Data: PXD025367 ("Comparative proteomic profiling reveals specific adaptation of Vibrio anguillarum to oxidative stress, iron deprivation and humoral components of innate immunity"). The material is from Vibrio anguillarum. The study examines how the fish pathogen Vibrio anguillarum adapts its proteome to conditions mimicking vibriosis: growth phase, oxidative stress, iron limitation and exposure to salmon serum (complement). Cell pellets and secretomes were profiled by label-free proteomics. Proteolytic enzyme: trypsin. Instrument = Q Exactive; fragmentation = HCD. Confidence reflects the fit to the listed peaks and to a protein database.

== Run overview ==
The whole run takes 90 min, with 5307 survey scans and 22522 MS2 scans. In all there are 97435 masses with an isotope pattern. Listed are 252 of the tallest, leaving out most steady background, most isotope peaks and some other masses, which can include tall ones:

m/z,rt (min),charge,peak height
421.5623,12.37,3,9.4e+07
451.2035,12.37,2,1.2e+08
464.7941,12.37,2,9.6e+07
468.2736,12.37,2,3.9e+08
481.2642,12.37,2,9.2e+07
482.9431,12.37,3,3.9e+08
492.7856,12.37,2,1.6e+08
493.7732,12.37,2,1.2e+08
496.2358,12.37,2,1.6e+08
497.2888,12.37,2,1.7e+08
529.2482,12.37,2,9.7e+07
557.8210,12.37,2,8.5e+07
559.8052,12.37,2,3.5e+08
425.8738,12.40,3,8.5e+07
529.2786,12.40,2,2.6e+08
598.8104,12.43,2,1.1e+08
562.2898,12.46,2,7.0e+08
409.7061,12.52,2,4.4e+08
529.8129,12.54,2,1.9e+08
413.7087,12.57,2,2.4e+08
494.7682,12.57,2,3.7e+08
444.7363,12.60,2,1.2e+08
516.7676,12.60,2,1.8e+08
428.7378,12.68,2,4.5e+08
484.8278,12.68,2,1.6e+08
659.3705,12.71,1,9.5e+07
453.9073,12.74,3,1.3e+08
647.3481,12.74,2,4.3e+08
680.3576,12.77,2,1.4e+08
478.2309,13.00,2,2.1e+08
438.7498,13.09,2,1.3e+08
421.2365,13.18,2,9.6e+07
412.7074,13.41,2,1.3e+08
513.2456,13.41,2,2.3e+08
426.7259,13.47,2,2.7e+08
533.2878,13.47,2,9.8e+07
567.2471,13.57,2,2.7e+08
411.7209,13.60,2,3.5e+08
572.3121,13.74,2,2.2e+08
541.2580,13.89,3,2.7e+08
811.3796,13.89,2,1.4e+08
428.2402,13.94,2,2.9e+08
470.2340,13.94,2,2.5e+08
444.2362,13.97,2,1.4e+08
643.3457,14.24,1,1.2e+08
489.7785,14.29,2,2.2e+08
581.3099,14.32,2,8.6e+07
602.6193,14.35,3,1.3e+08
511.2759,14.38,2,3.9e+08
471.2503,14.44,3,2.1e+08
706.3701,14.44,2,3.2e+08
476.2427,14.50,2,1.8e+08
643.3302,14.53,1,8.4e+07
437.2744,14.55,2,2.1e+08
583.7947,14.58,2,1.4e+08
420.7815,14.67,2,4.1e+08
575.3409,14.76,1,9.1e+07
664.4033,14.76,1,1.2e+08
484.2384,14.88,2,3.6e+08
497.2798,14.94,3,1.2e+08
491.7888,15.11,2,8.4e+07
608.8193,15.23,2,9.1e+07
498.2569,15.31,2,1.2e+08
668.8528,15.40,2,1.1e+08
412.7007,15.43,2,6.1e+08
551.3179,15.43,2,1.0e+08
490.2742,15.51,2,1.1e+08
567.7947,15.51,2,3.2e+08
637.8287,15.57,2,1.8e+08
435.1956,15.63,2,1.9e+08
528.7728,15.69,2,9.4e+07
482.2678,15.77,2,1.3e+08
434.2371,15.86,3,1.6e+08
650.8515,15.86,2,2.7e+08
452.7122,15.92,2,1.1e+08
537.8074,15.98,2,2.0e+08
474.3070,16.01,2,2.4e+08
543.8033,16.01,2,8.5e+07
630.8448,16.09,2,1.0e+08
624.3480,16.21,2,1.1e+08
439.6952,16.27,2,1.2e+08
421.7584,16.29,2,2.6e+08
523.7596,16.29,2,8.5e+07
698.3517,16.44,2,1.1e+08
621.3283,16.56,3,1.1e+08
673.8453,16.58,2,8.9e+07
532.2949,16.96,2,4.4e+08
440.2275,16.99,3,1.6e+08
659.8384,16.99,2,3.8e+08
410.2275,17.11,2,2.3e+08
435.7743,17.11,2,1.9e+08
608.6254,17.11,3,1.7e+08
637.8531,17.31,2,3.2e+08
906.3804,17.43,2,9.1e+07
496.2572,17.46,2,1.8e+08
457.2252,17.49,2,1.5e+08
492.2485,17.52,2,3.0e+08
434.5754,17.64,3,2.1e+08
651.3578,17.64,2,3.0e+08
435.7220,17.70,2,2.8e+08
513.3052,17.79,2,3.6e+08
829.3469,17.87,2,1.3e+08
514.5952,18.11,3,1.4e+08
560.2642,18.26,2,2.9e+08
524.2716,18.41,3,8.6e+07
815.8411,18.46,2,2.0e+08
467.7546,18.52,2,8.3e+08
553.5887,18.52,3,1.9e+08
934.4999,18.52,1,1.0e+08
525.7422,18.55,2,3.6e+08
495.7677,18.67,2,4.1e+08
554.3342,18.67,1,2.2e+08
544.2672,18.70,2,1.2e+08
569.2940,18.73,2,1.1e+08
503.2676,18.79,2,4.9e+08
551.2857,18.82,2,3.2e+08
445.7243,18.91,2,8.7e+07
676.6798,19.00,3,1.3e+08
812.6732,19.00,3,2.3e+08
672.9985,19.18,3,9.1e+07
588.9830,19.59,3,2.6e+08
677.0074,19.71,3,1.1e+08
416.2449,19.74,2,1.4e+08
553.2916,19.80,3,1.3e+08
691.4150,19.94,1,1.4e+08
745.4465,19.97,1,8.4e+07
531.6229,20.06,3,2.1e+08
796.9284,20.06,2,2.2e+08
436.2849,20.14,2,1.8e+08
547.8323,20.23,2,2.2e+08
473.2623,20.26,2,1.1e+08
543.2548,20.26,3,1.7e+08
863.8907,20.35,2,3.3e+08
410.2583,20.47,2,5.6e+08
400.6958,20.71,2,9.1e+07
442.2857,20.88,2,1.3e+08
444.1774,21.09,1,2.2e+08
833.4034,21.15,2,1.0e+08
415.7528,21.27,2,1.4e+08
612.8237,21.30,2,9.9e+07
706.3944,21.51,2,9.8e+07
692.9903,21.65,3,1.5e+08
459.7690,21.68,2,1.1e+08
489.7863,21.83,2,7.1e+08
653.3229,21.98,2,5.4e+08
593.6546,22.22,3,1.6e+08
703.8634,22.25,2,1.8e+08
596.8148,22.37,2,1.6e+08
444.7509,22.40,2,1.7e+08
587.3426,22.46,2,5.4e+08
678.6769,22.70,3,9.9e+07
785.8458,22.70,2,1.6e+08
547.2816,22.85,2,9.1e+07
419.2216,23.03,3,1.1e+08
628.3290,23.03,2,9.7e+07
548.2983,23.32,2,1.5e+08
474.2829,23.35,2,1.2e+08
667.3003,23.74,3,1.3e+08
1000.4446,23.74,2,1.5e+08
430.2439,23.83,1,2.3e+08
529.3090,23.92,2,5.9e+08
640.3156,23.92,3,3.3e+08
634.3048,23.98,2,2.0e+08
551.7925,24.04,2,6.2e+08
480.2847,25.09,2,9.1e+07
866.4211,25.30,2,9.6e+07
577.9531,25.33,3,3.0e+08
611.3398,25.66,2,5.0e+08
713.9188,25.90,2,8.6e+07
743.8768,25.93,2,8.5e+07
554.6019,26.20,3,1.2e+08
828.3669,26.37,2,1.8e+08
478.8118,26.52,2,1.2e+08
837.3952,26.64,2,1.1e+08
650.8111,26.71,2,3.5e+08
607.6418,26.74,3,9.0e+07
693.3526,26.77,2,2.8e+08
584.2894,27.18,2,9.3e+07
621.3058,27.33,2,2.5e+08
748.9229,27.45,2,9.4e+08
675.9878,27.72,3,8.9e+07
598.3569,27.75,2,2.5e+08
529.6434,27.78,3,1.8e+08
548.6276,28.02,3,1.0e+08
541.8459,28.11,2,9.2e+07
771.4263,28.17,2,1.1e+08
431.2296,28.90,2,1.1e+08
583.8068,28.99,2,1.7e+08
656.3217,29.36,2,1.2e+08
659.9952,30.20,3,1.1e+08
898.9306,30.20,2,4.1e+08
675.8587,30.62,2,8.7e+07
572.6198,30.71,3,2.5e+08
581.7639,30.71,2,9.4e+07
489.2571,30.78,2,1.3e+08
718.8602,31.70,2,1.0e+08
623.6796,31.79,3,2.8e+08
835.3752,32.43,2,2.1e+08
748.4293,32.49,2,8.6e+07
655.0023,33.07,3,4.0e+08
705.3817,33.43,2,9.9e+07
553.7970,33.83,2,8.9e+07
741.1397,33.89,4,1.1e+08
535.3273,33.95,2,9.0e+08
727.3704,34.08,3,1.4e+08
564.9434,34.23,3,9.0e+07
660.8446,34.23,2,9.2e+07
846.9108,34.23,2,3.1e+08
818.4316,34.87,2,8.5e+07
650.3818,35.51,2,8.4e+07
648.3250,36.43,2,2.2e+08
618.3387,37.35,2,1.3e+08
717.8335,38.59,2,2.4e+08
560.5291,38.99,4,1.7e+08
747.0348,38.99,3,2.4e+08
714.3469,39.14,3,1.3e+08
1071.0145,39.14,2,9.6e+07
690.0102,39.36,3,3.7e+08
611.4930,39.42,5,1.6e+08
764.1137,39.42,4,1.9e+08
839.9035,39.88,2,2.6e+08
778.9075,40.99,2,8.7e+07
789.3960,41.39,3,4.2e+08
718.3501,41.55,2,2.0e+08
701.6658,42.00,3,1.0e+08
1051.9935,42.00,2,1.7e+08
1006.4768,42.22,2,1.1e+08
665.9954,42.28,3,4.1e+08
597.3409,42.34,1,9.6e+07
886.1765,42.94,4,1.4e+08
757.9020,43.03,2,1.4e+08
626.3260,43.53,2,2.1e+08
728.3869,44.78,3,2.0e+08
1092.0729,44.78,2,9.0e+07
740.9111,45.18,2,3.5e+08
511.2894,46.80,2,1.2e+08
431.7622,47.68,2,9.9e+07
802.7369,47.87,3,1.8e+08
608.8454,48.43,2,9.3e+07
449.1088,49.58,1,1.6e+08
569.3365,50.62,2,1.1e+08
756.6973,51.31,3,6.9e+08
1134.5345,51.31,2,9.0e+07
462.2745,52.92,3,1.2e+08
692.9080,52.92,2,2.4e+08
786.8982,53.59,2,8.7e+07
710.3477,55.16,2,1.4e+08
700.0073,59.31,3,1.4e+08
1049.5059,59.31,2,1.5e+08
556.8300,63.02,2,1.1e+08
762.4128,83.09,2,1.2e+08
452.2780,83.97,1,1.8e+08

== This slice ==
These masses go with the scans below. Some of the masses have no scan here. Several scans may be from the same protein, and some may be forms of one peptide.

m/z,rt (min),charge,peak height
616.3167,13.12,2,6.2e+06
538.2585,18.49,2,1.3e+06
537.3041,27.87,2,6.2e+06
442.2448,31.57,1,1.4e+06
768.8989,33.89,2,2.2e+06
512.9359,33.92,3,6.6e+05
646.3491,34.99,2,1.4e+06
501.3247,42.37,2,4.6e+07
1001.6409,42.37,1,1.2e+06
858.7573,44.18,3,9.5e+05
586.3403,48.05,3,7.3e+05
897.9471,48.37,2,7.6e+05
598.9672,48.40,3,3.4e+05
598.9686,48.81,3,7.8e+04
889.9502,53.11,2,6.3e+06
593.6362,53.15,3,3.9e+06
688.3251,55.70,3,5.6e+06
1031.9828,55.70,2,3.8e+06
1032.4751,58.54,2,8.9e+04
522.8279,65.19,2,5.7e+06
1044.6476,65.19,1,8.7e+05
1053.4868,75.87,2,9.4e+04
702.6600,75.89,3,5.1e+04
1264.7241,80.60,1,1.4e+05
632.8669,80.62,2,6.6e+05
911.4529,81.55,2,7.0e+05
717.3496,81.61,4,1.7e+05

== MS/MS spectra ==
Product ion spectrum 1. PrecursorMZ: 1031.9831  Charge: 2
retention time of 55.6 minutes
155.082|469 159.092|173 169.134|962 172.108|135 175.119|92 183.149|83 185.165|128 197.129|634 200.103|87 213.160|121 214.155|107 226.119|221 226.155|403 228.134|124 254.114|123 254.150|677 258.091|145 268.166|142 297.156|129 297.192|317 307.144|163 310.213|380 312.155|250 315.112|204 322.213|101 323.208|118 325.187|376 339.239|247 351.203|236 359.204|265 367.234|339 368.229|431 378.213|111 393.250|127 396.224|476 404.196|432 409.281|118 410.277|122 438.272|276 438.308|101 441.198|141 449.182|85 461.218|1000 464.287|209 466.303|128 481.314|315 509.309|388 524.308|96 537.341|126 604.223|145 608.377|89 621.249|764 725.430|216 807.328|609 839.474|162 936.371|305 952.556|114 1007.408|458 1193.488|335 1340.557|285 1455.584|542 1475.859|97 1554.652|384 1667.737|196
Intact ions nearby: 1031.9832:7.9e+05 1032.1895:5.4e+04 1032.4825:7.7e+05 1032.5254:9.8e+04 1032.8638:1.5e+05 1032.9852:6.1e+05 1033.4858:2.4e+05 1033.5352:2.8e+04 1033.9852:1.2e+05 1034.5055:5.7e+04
Fragment assignments: 307.144 = y2, 404.196 = y3, 461.218 = y4, 621.249 = y5, 807.328 = y6, 936.371 = y7, 1007.408 = y8, 1193.488 = y9, 1340.557 = y10, 1455.584 = y11, 1554.652 = y12, 1667.737 = y13, 200.103 = b3, 297.156 = b4, 396.224 = b5, 509.309 = b6, 608.377 = b7, 604.223 = y5-17, 378.213 = b5-18, 172.108 = a3, 368.229 = a5, 481.314 = a6, 155.082 = GP internal, 169.134 = PV-28 internal, 185.165 = VL-28 internal, 197.129 = PV internal, 213.160 = VL internal, 226.119 = AGP internal, 254.150 = GPV internal, 258.091 = PC[Carbamidomethyl] internal, 310.213 = PVL internal, 315.112 = C[Carbamidomethyl]GP internal, 325.187 = AGPV internal, 367.234 = GPVL internal, 409.281 = PVLV internal, 449.182 = DFW internal, 524.308 = PVLVD internal, 159.092 = imm W
Peptide: AAGPVLVDFWAEWC[Carbamidomethyl]GPC[Carbamidomethyl]K
How sure: secure, 99%

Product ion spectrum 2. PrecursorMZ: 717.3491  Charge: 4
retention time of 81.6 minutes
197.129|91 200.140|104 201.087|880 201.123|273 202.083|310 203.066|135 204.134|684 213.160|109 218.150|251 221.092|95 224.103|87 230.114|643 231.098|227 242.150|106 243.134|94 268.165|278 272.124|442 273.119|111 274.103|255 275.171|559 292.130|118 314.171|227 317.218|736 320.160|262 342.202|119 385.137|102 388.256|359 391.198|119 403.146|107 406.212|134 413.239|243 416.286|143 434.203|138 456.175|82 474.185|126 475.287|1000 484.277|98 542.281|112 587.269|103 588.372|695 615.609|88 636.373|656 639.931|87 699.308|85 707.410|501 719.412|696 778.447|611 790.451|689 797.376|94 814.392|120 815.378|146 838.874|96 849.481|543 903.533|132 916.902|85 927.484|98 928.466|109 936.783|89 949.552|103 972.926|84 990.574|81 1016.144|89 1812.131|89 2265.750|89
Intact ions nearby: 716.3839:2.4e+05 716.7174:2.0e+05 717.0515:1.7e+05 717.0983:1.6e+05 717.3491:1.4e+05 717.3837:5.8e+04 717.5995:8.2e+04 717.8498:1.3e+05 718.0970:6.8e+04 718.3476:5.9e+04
Fragment assignments: -
Peptide: no confident match

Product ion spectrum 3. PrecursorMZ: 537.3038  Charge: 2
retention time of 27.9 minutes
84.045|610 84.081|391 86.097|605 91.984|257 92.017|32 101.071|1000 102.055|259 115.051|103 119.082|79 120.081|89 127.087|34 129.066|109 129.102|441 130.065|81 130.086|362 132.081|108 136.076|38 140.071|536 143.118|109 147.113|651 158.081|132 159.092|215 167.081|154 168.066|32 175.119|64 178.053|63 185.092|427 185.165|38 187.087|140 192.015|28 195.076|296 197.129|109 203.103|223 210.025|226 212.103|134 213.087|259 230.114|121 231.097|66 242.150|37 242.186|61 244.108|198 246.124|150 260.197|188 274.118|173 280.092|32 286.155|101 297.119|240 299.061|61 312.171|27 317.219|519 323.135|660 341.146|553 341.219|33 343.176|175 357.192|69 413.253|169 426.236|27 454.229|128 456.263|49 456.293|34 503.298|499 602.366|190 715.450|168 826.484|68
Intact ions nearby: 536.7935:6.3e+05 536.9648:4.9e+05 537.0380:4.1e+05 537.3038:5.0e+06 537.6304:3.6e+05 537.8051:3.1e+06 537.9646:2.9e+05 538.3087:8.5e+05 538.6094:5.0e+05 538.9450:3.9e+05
Fragment assignments: 147.113 = y1, 260.197 = y2, 317.219 = y3, 503.298 = y4, 602.366 = y5, 715.450 = y6, 231.097 = b2, 129.102 = y1-18, 130.086 = y1-17, 242.186 = y2-18, 826.484 = y7-17, 213.087 = b2-18, 341.146 = b3-18, 454.229 = b4-18, 102.055 = a1, 203.103 = a2, 341.219 = QLV internal, 343.176 = VWG internal, 357.192 = WGL internal, 456.263 = LVWG internal, 84.045 = imm E-18, 84.081 = imm K-17, 86.097 = imm L/I, 101.071 = imm Q, 159.092 = imm W
Peptide: ETQLVWGLK
How sure: secure, 99%

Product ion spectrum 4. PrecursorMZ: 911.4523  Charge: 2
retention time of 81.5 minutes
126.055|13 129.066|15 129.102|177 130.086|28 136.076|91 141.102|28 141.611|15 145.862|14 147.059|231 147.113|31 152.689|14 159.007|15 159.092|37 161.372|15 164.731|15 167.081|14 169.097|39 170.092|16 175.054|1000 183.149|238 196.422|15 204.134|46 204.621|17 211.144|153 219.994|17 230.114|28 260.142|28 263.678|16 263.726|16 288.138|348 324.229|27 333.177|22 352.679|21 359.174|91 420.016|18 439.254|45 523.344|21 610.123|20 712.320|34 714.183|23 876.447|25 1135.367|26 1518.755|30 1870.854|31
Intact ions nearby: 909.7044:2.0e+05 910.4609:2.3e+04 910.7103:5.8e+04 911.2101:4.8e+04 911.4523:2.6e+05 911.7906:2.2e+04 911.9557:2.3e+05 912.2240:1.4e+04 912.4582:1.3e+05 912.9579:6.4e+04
Fragment assignments: 147.113 = y1, 204.134 = y2, 333.177 = y3, 712.320 = y6, 175.054 = b1, 288.138 = b2, 359.174 = b3, 129.102 = y1-18, 130.086 = y1-17, 147.059 = a1, 260.142 = a2, 141.102 = AP-28 internal, 169.097 = AP internal, 183.149 = PI-28 internal, 211.144 = PI internal, 324.229 = PIL internal, 439.254 = PILD internal, 136.076 = imm Y
Peptide: [Carbamyl]-MIAPILDEIASEYEGK
How sure: uncertain, 40%

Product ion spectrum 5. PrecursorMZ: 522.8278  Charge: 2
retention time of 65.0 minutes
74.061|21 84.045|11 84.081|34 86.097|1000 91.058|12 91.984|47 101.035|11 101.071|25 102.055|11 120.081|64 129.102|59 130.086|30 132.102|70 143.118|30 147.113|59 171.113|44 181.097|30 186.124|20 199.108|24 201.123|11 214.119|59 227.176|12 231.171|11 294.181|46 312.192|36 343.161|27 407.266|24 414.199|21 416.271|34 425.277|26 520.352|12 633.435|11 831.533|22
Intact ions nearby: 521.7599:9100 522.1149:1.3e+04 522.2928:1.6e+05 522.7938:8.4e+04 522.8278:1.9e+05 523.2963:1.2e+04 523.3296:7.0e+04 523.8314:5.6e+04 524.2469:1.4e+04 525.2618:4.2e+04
Fragment assignments: 147.113 = y1, 294.181 = y2, 407.266 = y3, 520.352 = y4, 633.435 = y5, 831.533 = y7, 416.271 = y7^2+, 101.035 = b1, 214.119 = b2, 129.102 = y1-18, 130.086 = y1-17, 186.124 = a2, 171.113 = PT-28 internal, 181.097 = PT-18 internal, 199.108 = PT internal, 227.176 = LL internal, 312.192 = IPT internal, 425.277 = IPTL internal, 74.061 = imm T, 84.081 = imm K-17, 86.097 = imm L/I, 120.081 = imm F
Peptide: [Carbamyl]-GIPTLLLFK
How sure: probable, 90%

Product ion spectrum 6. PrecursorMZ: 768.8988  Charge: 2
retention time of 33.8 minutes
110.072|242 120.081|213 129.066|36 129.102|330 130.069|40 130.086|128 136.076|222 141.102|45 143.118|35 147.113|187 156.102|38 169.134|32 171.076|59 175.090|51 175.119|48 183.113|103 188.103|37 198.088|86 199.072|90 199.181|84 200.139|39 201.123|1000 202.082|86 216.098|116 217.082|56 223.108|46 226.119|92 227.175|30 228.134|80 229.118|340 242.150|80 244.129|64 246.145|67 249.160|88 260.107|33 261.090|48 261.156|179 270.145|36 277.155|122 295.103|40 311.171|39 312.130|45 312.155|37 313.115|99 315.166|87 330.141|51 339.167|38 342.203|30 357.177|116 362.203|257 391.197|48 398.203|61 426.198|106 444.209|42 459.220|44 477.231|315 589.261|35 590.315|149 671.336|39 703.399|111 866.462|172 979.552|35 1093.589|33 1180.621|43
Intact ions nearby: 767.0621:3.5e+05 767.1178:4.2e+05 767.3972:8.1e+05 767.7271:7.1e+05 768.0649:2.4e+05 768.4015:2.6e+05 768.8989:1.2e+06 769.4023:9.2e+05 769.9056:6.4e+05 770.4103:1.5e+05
Fragment assignments: 147.113 = y1, 261.156 = y2, 362.203 = y3, 477.231 = y4, 590.315 = y5, 703.399 = y6, 866.462 = y7, 979.552 = y8, 1093.589 = y9, 1180.621 = y10, 229.118 = b2, 357.177 = b3, 444.209 = b4, 671.336 = b6, 129.102 = y1-18, 130.086 = y1-17, 244.129 = y2-17, 459.220 = y4-18, 339.167 = b3-18, 426.198 = b4-18, 201.123 = a2, 188.103 = QS-28 internal, 198.088 = QS-18 internal, 199.072 = DT-18 internal, 199.181 = LI-28 internal, 200.139 = NI-28 internal, 202.082 = SN internal, 216.098 = QS internal, 217.082 = DT internal, 227.175 = LI internal, 228.134 = NI internal, 242.150 = LQ internal, 249.160 = IY-28 internal, 277.155 = IY internal, 312.130 = QSN-18 internal, 315.166 = SNI internal, 330.141 = QSN internal, 342.203 = LID internal, 391.197 = NIY internal, 136.076 = imm Y
Peptide: DLQSNIYLIDTNK
How sure: secure, 99%

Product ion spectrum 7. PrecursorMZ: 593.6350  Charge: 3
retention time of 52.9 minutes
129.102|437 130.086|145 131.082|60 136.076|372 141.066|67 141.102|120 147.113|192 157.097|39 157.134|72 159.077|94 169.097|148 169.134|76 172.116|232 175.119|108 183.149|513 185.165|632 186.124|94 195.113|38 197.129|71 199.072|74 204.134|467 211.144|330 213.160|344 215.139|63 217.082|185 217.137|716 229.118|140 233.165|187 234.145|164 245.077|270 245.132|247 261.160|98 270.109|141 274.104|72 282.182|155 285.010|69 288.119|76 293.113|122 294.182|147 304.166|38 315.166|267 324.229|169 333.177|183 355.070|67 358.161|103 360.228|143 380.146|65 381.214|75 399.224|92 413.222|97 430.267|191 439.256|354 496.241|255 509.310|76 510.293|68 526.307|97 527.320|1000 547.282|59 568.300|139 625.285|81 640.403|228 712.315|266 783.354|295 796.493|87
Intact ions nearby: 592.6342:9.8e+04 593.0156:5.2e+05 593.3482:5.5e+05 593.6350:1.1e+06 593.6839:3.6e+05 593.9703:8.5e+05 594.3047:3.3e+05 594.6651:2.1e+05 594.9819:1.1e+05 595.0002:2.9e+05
Fragment assignments: 147.113 = y1, 204.134 = y2, 333.177 = y3, 496.241 = y4, 625.285 = y5, 712.315 = y6, 783.354 = y7, 245.132 = b2, 413.222 = b4, 526.307 = b5, 129.102 = y1-18, 130.086 = y1-17, 186.124 = y2-18, 315.166 = y3-18, 217.137 = a2, 270.109 = ASE-18 internal, 282.182 = IAP internal, 288.119 = ASE internal, 324.229 = PIL internal, 358.161 = LDE internal, 380.146 = SEY internal, 439.256 = PILD internal, 568.300 = PILDE internal, 136.076 = imm Y
Peptide: MIAPILDEIASEYEGK
How sure: secure, 99%

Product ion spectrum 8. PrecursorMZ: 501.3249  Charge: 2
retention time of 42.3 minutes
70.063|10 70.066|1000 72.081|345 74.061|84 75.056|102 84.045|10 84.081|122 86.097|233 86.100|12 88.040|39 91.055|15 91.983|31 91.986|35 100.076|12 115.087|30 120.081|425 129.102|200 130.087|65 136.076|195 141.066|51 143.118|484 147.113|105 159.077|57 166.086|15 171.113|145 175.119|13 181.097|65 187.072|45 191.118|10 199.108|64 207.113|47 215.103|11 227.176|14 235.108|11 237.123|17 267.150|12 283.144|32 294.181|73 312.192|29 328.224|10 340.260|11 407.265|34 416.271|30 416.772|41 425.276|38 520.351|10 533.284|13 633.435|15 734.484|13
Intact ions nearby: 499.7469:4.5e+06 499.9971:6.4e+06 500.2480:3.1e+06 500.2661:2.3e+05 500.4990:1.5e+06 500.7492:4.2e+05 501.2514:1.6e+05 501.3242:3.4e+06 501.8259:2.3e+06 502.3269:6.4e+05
Compared with scan 5, the neutral mass is about 43.01 Da lighter. The peaks in common include scan 5's y1, y2, y3, y4, y5 and y7^2+. Moved by the same mass: that scan's b2 to 171.113.
Fragment assignments: 147.113 = y1, 294.181 = y2, 407.265 = y3, 520.351 = y4, 633.435 = y5, 734.484 = y6, 416.271 = y7^2+, 171.113 = b2, 129.102 = y1-18, 130.087 = y1-17, 143.118 = a2, 181.097 = PT-18 internal, 199.108 = PT internal, 227.176 = LL internal, 312.192 = IPT internal, 328.224 = TLL internal, 340.260 = LLL internal, 425.276 = IPTL internal, 70.066 = imm P, 74.061 = imm T, 84.081 = imm K-17, 86.097 = imm L/I, 120.081 = imm F
Peptide: GIPTLLLFK
How sure: secure, 99%

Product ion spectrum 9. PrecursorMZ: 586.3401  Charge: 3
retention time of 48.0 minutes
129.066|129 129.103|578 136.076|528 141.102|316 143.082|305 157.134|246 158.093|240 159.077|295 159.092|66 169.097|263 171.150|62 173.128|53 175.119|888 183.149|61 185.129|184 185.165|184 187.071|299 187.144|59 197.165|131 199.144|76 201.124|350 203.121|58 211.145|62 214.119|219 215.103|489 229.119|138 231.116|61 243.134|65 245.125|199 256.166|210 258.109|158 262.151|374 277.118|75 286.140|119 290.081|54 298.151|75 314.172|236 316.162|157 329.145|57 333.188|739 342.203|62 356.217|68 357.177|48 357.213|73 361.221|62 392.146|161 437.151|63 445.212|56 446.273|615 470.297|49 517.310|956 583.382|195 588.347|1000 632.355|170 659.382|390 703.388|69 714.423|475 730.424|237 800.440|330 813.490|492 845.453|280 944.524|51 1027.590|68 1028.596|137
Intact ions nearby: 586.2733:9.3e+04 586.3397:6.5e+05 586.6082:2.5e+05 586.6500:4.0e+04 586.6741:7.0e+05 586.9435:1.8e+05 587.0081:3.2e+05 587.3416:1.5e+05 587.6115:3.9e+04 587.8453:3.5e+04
Fragment assignments: 175.119 = y1, 262.151 = y2, 333.188 = y3, 446.273 = y4, 517.310 = y5, 588.347 = y6, 659.382 = y7, 730.424 = y8, 845.453 = y9, 944.524 = y10, 357.213 = b3, 470.297 = b4, 583.382 = b5, 714.423 = b6, 813.490 = b7, 1027.590 = b9, 158.093 = y1-17, 245.125 = y2-17, 316.162 = y3-17, 211.145 = b2-17, 143.082 = AA internal, 157.134 = AL-28 internal, 159.077 = AS internal, 171.150 = VV-28 internal, 185.129 = AL internal, 187.071 = DA internal, 199.144 = VV internal, 201.124 = VE-28 internal, 203.121 = MV-28 internal, 214.119 = AAA internal, 215.103 = VD internal, 229.119 = VE internal, 231.116 = MV internal, 243.134 = EI internal, 256.166 = AAL internal, 258.109 = DAA internal, 286.140 = VDA internal, 314.172 = VVD internal, 329.145 = DAAA internal, 342.203 = VEI internal, 356.217 = EIL internal, 357.177 = VDAA internal, 445.212 = MVVD internal
Peptide: KVEILMVVDAAAALASR
How sure: secure, 99%

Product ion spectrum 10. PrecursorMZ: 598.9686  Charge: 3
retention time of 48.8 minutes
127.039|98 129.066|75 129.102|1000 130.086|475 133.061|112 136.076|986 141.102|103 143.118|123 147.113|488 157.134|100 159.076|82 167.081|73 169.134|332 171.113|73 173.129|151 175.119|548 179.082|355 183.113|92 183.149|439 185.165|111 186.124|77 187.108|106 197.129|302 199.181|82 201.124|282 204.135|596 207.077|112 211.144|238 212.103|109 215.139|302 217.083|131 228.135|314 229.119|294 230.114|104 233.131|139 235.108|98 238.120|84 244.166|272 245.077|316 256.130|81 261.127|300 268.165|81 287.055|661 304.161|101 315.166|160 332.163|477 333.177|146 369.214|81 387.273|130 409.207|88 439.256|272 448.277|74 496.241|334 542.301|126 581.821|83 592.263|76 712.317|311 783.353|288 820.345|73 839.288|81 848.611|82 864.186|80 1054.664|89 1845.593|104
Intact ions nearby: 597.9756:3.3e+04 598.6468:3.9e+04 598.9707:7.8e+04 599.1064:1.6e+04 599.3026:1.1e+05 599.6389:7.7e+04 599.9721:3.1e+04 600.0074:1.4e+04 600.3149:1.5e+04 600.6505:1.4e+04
Compared with scan 7, this peptide measures about 16.00 Da heavier. Recurring here: scan 7's y1, y2, y3, y4, y6 and y7. Shifted by that mass: scan 7's b2 to 261.127, b5 to 542.301.
Fragment assignments: 147.113 = y1, 204.135 = y2, 333.177 = y3, 496.241 = y4, 712.317 = y6, 783.353 = y7, 261.127 = b2, 332.163 = b3, 542.301 = b5, 129.102 = y1-18, 130.086 = y1-17, 186.124 = y2-18, 187.108 = y2-17, 315.166 = y3-18, 197.129 = b2-64, 268.165 = b3-64, 233.131 = a2, 439.256 = PILD internal, 136.076 = imm Y
Peptide: M[Oxidation]IAPILDEIASEYEGK
How sure: secure, 99%

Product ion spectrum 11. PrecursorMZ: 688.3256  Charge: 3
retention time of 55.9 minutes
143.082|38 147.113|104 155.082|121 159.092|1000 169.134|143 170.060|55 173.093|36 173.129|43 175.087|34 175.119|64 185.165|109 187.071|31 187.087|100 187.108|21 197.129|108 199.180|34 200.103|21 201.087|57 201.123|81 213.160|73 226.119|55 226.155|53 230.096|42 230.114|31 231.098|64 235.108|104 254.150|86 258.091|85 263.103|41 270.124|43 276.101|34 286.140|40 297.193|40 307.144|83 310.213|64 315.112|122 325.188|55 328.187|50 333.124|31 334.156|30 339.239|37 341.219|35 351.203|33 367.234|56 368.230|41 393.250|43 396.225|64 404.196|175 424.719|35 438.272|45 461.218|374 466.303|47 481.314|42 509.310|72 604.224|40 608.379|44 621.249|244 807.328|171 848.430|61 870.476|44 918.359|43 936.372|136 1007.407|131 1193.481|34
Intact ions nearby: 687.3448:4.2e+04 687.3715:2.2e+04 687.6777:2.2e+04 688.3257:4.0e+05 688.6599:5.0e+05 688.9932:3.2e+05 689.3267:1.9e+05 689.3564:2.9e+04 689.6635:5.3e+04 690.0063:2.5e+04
The same neutral mass as scan 1, in a different charge state and at about the same time. The peaks in common include that scan's y2, y3, y4, y5, y6, y7, y8 and y9.
Fragment assignments: 147.113 = y1, 307.144 = y2, 404.196 = y3, 461.218 = y4, 621.249 = y5, 807.328 = y6, 936.372 = y7, 1007.407 = y8, 1193.481 = y9, 143.082 = b2, 200.103 = b3, 396.225 = b5, 509.310 = b6, 608.379 = b7, 870.476 = b9, 604.224 = y5-17, 918.359 = y7-18, 368.230 = a5, 481.314 = a6, 155.082 = GP internal, 169.134 = PV-28 internal, 173.093 = AE-28 internal, 185.165 = VL-28 internal, 197.129 = PV internal, 201.087 = AE internal, 213.160 = VL internal, 226.119 = AGP internal, 230.096 = PC[Carbamidomethyl]-28 internal, 235.108 = DF-28 internal, 254.150 = GPV internal, 258.091 = PC[Carbamidomethyl] internal, 263.103 = DF internal, 310.213 = PVL internal, 315.112 = C[Carbamidomethyl]GP internal, 325.188 = AGPV internal, 328.187 = LVD internal, 334.156 = FW internal, 367.234 = GPVL internal, 159.092 = imm W
Peptide: AAGPVLVDFWAEWC[Carbamidomethyl]GPC[Carbamidomethyl]K
How sure: secure, 99%

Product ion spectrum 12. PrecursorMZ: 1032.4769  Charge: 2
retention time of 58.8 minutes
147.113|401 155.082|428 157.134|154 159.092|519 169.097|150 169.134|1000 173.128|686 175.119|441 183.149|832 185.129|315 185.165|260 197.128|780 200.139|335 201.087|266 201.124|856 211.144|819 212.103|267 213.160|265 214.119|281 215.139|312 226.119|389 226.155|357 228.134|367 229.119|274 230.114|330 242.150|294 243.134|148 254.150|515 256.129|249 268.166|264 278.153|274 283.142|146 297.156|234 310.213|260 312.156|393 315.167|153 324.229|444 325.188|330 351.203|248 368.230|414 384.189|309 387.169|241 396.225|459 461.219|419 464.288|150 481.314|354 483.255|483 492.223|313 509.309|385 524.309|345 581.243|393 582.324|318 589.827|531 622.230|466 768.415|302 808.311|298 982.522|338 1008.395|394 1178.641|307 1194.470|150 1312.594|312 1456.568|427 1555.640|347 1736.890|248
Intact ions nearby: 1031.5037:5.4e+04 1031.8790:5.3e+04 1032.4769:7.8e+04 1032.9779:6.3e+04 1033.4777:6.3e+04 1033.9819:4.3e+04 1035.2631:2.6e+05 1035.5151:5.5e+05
Fragment assignments: 147.113 = y1, 461.219 = y4, 297.156 = b4, 396.225 = b5, 509.309 = b6, 387.169 = y3-17, 368.230 = a5, 481.314 = a6, 159.092 = imm W
Peptide: AAGPVLVDFWAEWC[Carbamidomethyl]GPC[Carbamidomethyl]K isolated at M+1
How sure: uncertain, 45%

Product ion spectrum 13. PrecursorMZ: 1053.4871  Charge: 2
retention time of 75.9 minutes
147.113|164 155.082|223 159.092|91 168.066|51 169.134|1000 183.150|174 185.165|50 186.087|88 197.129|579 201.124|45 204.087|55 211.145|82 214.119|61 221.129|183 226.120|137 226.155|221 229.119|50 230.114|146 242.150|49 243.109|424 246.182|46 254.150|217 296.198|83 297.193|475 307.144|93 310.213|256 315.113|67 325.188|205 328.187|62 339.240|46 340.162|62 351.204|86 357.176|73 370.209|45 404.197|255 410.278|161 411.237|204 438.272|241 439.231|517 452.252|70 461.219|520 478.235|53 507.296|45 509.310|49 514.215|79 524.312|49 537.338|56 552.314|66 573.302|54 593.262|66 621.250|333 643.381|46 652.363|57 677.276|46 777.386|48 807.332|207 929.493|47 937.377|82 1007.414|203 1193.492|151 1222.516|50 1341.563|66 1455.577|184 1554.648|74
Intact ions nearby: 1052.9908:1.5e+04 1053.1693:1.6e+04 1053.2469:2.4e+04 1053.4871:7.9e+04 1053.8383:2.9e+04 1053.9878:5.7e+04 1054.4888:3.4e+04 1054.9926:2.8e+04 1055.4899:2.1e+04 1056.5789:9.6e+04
Relative to scan 11, this peptide measures about 43.00 Da heavier. Recurring here: scan 11's y1, y2, y3, y4, y5, y6, y8 and y9. Moved by the same mass: scan 11's b2 to 186.087, b3 to 243.109, b5 to 439.231, b6 to 552.314.
Fragment assignments: 147.113 = y1, 307.144 = y2, 404.197 = y3, 461.219 = y4, 621.250 = y5, 807.332 = y6, 1007.414 = y8, 1193.492 = y9, 1455.577 = y11, 1554.648 = y12, 186.087 = b2, 243.109 = b3, 340.162 = b4, 439.231 = b5, 552.314 = b6, 411.237 = a5, 226.120 = AGP internal, 254.150 = GPV internal, 310.213 = PVL internal, 315.113 = C[Carbamidomethyl]GP internal, 325.188 = AGPV internal, 328.187 = LVD internal, 524.312 = PVLVD internal, 159.092 = imm W
Peptide: [Carbamyl]-AAGPVLVDFWAEWC[Carbamidomethyl]GPC[Carbamidomethyl]K
How sure: probable, 90%

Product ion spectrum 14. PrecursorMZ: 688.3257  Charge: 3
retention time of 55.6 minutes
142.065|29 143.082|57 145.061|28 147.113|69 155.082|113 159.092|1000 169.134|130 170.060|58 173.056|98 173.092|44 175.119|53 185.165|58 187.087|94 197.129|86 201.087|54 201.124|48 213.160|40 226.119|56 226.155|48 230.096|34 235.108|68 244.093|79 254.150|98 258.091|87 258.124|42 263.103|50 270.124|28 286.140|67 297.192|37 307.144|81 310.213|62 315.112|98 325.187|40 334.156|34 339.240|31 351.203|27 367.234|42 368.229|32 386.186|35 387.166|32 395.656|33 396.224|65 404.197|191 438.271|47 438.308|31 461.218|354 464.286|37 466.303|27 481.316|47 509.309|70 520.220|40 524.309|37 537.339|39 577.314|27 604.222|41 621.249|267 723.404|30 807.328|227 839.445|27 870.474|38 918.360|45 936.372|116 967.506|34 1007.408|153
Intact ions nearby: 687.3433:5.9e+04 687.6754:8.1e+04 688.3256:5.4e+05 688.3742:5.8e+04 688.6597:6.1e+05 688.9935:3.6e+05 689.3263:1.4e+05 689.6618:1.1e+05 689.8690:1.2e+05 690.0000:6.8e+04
The same precursor as scan 11 and at about the same time. Recurring here: scan 11's y1, y2, y3, y4, y5, y6, y7 and y8.
Fragment assignments: 147.113 = y1, 307.144 = y2, 404.197 = y3, 461.218 = y4, 621.249 = y5, 807.328 = y6, 936.372 = y7, 1007.408 = y8, 143.082 = b2, 396.224 = b5, 509.309 = b6, 723.404 = b8, 870.474 = b9, 386.186 = y3-18, 387.166 = y3-17, 604.222 = y5-17, 395.656 = y6-17^2+, 918.360 = y7-18, 368.229 = a5, 481.316 = a6, 155.082 = GP internal, 169.134 = PV-28 internal, 173.092 = AE-28 internal, 185.165 = VL-28 internal, 197.129 = PV internal, 201.087 = AE internal, 213.160 = VL internal, 226.119 = AGP internal, 230.096 = PC[Carbamidomethyl]-28 internal, 235.108 = DF-28 internal, 254.150 = GPV internal, 258.091 = PC[Carbamidomethyl] internal, 258.124 = WA internal, 263.103 = DF internal, 310.213 = PVL internal, 315.112 = C[Carbamidomethyl]GP internal, 325.187 = AGPV internal, 334.156 = FW internal, 367.234 = GPVL internal, 520.220 = DFWA internal, 524.309 = PVLVD internal, 159.092 = imm W
Peptide: AAGPVLVDFWAEWC[Carbamidomethyl]GPC[Carbamidomethyl]K
How sure: secure, 99%

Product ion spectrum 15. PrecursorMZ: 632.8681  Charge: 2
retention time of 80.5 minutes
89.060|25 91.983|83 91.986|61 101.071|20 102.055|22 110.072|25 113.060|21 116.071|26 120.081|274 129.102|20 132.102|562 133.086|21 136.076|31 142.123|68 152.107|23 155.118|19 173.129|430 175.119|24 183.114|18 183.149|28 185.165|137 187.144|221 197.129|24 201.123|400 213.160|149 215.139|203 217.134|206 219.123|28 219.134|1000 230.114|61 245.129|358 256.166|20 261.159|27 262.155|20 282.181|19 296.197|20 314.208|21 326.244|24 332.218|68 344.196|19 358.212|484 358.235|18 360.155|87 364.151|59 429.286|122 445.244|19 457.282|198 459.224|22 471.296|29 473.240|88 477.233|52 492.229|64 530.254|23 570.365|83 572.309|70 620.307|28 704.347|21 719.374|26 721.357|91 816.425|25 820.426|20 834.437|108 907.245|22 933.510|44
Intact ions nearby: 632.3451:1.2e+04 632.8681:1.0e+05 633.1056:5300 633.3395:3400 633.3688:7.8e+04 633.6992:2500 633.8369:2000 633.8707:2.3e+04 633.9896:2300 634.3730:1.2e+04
Fragment assignments: 132.102 = y1, 219.134 = y2, 332.218 = y3, 215.139 = b2, 477.233 = b4, 721.357 = b6, 834.437 = b7, 933.510 = b8, 201.123 = y2-18, 314.208 = y3-18, 197.129 = b2-18, 344.196 = b3-18, 459.224 = b4-18, 816.425 = b7-18, 187.144 = a2, 185.165 = LV-28 internal, 213.160 = LV internal, 217.134 = PF-28 internal, 245.129 = PF internal, 261.159 = FL internal, 326.244 = LVI internal, 358.212 = PFL internal, 360.155 = FDP internal, 364.151 = TFD internal, 457.282 = PFLV internal, 473.240 = DPFL internal, 570.365 = PFLVI internal, 120.081 = imm F
Peptide: LTFDPFLVISL
How sure: probable, 90%

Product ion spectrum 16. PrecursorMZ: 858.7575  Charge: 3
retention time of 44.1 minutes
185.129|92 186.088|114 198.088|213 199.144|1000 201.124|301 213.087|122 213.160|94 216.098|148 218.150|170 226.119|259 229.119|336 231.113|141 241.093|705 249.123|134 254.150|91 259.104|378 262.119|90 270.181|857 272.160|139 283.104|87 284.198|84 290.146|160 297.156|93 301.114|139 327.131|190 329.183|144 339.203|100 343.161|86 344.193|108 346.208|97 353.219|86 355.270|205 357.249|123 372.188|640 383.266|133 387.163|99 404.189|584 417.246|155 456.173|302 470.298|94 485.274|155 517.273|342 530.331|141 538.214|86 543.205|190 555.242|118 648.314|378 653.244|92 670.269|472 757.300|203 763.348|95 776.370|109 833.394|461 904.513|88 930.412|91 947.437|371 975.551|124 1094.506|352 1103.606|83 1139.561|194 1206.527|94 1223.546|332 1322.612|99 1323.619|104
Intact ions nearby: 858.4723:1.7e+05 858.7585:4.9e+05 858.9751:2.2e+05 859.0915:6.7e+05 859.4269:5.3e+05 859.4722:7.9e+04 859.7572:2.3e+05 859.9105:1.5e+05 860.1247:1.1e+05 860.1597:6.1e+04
Fragment assignments: 290.146 = y2, 404.189 = y3, 517.273 = y4, 648.314 = y5, 776.370 = y6, 833.394 = y7, 947.437 = y8, 1094.506 = y9, 1223.546 = y10, 1322.612 = y11, 199.144 = b2, 270.181 = b3, 383.266 = b4, 470.298 = b5, 1139.561 = b11, 387.163 = y3-17, 930.412 = y8-17, 1206.527 = y10-17, 355.270 = a4, 185.129 = AI internal, 186.088 = GQ internal, 201.124 = IS internal, 213.087 = PD internal, 213.160 = IV internal, 229.119 = EV internal, 254.150 = AIS-18 internal, 262.119 = FN internal, 272.160 = AIS internal, 284.198 = VAI internal, 327.131 = PDN internal, 343.161 = NEV internal, 456.173 = PDNE internal, 555.242 = PDNEV internal, 670.269 = PDNEVD internal, 1323.619 = y11 13C
Peptide: VVAISPDNEVDIVEFNGQMINDR
How sure: secure, 99%

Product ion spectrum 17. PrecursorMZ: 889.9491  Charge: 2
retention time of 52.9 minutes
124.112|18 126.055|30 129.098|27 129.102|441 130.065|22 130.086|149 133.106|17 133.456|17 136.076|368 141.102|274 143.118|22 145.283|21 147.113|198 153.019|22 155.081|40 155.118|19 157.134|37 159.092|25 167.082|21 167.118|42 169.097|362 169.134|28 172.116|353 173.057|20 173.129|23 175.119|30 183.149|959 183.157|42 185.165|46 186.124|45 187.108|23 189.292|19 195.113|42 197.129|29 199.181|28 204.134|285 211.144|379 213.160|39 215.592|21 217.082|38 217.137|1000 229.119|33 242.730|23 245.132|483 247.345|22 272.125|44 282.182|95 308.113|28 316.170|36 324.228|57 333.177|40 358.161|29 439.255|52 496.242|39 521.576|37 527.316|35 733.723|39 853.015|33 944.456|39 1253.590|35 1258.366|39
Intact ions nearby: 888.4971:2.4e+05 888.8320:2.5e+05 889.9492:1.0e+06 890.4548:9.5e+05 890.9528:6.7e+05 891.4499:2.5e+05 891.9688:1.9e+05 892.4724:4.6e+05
Same neutral mass as scan 7, in a different charge state and at about the same time. The peaks in common include that scan's b2, y1, y2, y3 and y4.
Fragment assignments: 147.113 = y1, 204.134 = y2, 333.177 = y3, 496.242 = y4, 1253.590 = y11, 245.132 = b2, 316.170 = b3, 129.102 = y1-18, 130.086 = y1-17, 186.124 = y2-18, 187.108 = y2-17, 217.137 = a2, 282.182 = IAP internal, 324.228 = PIL internal, 358.161 = LDE internal, 439.255 = PILD internal, 136.076 = imm Y
Peptide: MIAPILDEIASEYEGK
How sure: probable, 90%

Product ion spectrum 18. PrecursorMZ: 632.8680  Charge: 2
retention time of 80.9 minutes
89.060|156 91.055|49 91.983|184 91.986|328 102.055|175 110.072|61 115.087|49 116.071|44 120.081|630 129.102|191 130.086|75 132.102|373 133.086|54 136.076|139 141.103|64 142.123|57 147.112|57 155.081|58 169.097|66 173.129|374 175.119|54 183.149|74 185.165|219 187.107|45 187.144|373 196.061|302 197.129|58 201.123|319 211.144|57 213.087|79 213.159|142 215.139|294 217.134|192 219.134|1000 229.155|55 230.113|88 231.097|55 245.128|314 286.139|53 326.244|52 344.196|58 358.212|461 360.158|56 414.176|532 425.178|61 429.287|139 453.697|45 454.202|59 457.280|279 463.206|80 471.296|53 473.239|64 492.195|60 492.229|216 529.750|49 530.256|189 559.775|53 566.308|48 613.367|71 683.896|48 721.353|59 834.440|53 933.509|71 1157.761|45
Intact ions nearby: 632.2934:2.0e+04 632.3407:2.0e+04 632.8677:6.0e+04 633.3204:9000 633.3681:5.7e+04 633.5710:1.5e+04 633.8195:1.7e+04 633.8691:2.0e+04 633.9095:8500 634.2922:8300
Same precursor as scan 15 and at about the same time. Recurring here: scan 15's b2, b6, b7, b8, y1 and y2.
Fragment assignments: 132.102 = y1, 219.134 = y2, 215.139 = b2, 721.353 = b6, 834.440 = b7, 933.509 = b8, 201.123 = y2-18, 197.129 = b2-18, 344.196 = b3-18, 187.144 = a2, 326.244 = LVI internal, 358.212 = PFL internal, 360.158 = FDP internal, 457.280 = PFLV internal, 473.239 = DPFL internal, 120.081 = imm F
Peptide: LTFDPFLVISL
How sure: probable, 90%

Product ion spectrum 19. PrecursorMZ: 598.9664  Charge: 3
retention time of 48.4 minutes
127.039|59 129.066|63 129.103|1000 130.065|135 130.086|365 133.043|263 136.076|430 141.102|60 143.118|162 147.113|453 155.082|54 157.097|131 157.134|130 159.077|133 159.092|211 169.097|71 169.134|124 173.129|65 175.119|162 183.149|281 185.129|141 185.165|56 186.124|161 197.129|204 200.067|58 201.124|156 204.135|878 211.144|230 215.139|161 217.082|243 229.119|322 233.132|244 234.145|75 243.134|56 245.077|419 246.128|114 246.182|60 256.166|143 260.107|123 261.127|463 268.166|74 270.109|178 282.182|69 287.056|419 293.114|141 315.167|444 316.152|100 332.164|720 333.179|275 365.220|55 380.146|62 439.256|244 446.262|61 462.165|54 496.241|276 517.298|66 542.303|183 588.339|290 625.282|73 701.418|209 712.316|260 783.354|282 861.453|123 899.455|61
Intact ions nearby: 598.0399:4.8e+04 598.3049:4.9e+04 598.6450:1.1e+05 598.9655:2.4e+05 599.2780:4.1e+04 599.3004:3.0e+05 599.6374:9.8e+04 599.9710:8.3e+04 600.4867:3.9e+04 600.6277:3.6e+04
The same precursor as scan 10 and at about the same time. The peaks in common include scan 10's b3, b5, y1, y2, y3, y4, y6 and y7.
Fragment assignments: 147.113 = y1, 204.135 = y2, 333.179 = y3, 496.241 = y4, 625.282 = y5, 712.316 = y6, 783.354 = y7, 261.127 = b2, 332.164 = b3, 542.303 = b5, 899.455 = b8, 129.103 = y1-18, 130.086 = y1-17, 186.124 = y2-18, 315.167 = y3-18, 316.152 = y3-17, 197.129 = b2-64, 268.166 = b3-64, 365.220 = b4-64, 233.132 = a2, 141.102 = AP-28 internal, 157.134 = IA-28 internal, 159.077 = AS internal, 169.097 = AP internal, 183.149 = PI-28 internal, 185.129 = IA internal, 201.124 = LD-28 internal, 211.144 = PI internal, 215.139 = EI-28 internal, 217.082 = SE internal, 229.119 = LD internal, 243.134 = EI internal, 245.077 = DE internal, 282.182 = IAP internal, 293.114 = EY internal, 380.146 = SEY internal, 439.256 = PILD internal, 136.076 = imm Y
Peptide: M[Oxidation]IAPILDEIASEYEGK
How sure: secure, 99%

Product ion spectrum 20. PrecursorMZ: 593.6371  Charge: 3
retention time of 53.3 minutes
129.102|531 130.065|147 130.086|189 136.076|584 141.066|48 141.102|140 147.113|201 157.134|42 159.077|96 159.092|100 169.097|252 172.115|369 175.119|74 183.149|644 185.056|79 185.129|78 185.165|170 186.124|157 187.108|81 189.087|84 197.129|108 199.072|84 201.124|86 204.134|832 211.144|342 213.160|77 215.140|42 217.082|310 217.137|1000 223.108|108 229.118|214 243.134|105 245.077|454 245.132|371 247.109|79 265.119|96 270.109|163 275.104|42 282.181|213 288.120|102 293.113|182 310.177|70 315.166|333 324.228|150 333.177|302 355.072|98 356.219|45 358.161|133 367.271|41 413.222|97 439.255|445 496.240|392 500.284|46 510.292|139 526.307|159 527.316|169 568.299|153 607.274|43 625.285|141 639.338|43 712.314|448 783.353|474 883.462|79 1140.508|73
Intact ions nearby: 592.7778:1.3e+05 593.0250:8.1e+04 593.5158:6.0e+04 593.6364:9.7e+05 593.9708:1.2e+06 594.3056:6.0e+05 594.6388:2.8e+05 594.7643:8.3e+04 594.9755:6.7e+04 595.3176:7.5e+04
Same neutral mass as scan 17, at another charge and at about the same time. Shared peaks include scan 17's b2, y1, y2, y3 and y4.
Fragment assignments: 147.113 = y1, 204.134 = y2, 333.177 = y3, 496.240 = y4, 625.285 = y5, 712.314 = y6, 783.353 = y7, 1140.508 = y10, 245.132 = b2, 413.222 = b4, 526.307 = b5, 883.462 = b8, 129.102 = y1-18, 130.086 = y1-17, 186.124 = y2-18, 187.108 = y2-17, 315.166 = y3-18, 607.274 = y5-18, 217.137 = a2, 141.066 = AS-18 internal, 141.102 = AP-28 internal, 157.134 = IA-28 internal, 159.077 = AS internal, 169.097 = AP internal, 183.149 = PI-28 internal, 185.129 = IA internal, 189.087 = SE-28 internal, 199.072 = SE-18 internal, 201.124 = LD-28 internal, 211.144 = PI internal, 215.140 = EI-28 internal, 217.082 = SE internal, 229.118 = LD internal, 243.134 = EI internal, 245.077 = DE internal, 265.119 = EY-28 internal, 270.109 = ASE-18 internal, 275.104 = EY-18 internal, 282.181 = IAP internal, 288.120 = ASE internal, 293.113 = EY internal, 324.228 = PIL internal, 358.161 = LDE internal, 439.255 = PILD internal, 568.299 = PILDE internal, 136.076 = imm Y
Peptide: MIAPILDEIASEYEGK
How sure: secure, 99%

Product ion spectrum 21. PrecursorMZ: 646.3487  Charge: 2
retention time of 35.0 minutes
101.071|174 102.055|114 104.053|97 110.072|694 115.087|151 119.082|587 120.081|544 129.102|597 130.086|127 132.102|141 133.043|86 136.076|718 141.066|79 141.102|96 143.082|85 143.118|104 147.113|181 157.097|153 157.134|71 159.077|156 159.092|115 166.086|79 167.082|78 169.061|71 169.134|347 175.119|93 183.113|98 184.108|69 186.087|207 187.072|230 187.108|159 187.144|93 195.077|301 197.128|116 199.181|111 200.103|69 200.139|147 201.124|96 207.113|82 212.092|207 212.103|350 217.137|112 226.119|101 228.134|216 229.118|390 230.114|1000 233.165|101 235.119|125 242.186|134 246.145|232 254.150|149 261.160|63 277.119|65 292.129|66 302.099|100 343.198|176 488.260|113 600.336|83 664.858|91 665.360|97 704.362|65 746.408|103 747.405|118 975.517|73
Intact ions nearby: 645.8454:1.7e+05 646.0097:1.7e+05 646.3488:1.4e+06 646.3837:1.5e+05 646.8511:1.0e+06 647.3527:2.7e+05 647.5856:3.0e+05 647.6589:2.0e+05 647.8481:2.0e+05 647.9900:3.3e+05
Fragment assignments: 132.102 = y1, 246.145 = y2, 230.114 = b2, 343.198 = b3, 600.336 = b5, 747.405 = b6, 975.517 = b8, 488.260 = b8^2+, 228.134 = y2-18, 229.118 = y2-17, 212.103 = b2-18, 101.071 = imm Q, 102.055 = imm E, 120.081 = imm F
Peptide: TQLKEFLDANL
How sure: secure, 99%

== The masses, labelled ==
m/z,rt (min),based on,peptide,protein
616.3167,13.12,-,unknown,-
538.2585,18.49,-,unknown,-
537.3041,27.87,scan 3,ETQLVWGLK,DUF2750 domain-containing protein (A0A191W3K4)
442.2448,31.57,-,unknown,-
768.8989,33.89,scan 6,DLQSNIYLIDTNK,Inclusion body protein (A0AAW4BDU3)
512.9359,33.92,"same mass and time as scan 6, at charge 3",DLQSNIYLIDTNK,Inclusion body protein (A0AAW4BDU3)
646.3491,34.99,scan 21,TQLKEFLDANL,trxA
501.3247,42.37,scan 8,GIPTLLLFK,trxA
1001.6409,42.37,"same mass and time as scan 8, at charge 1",GIPTLLLFK,trxA
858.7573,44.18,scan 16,VVAISPDNEVDIVEFNGQMINDR,Inclusion body protein (A0AAW4BDU3)
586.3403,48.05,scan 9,KVEILMVVDAAAALASR,Inclusion body protein (A0AAW4BDU3)
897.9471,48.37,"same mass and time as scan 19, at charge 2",M[Oxidation]IAPILDEIASEYEGK,trxA
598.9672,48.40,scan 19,M[Oxidation]IAPILDEIASEYEGK,trxA
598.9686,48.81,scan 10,M[Oxidation]IAPILDEIASEYEGK,trxA
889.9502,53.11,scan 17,MIAPILDEIASEYEGK,trxA
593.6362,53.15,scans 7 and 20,MIAPILDEIASEYEGK,trxA
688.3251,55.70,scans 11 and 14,AAGPVLVDFWAEWC[Carbamidomethyl]GPC[Carbamidomethyl]K,trxA
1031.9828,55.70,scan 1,AAGPVLVDFWAEWC[Carbamidomethyl]GPC[Carbamidomethyl]K,trxA
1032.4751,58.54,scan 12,AAGPVLVDFWAEWC[Carbamidomethyl]GPC[Carbamidomethyl]K isolated at M+1 (only a guess),"trxA, if the peptide is right"
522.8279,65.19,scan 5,[Carbamyl]-GIPTLLLFK,trxA
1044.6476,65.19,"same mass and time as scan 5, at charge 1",[Carbamyl]-GIPTLLLFK,trxA
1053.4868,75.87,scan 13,[Carbamyl]-AAGPVLVDFWAEWC[Carbamidomethyl]GPC[Carbamidomethyl]K,trxA
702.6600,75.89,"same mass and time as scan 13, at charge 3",[Carbamyl]-AAGPVLVDFWAEWC[Carbamidomethyl]GPC[Carbamidomethyl]K,trxA
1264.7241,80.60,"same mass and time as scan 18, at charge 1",LTFDPFLVISL,Inclusion body protein (A0AAW4BDU3)
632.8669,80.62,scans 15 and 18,LTFDPFLVISL,Inclusion body protein (A0AAW4BDU3)
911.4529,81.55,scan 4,[Carbamyl]-MIAPILDEIASEYEGK (only a guess),"trxA, if the peptide is right"
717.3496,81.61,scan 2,unknown,-

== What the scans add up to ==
- Scans 1, 5, 7, 8, 10, 11, 13, 14, 17, 19, 20 and 21: 4 peptides of Thioredoxin (trxA, A0A191W0X7). These scans cover residues 20-53, 75-83 and 98-108 of its 108 residues. Scans 4 and 12 may belong here too.
- Scans 6, 9, 15, 16 and 18: 4 peptides of Inclusion body protein (ERJ77_15155, A0AAW4BDU3). These scans cover residues 3-32, 58-80 and 121-131 of its 131 residues.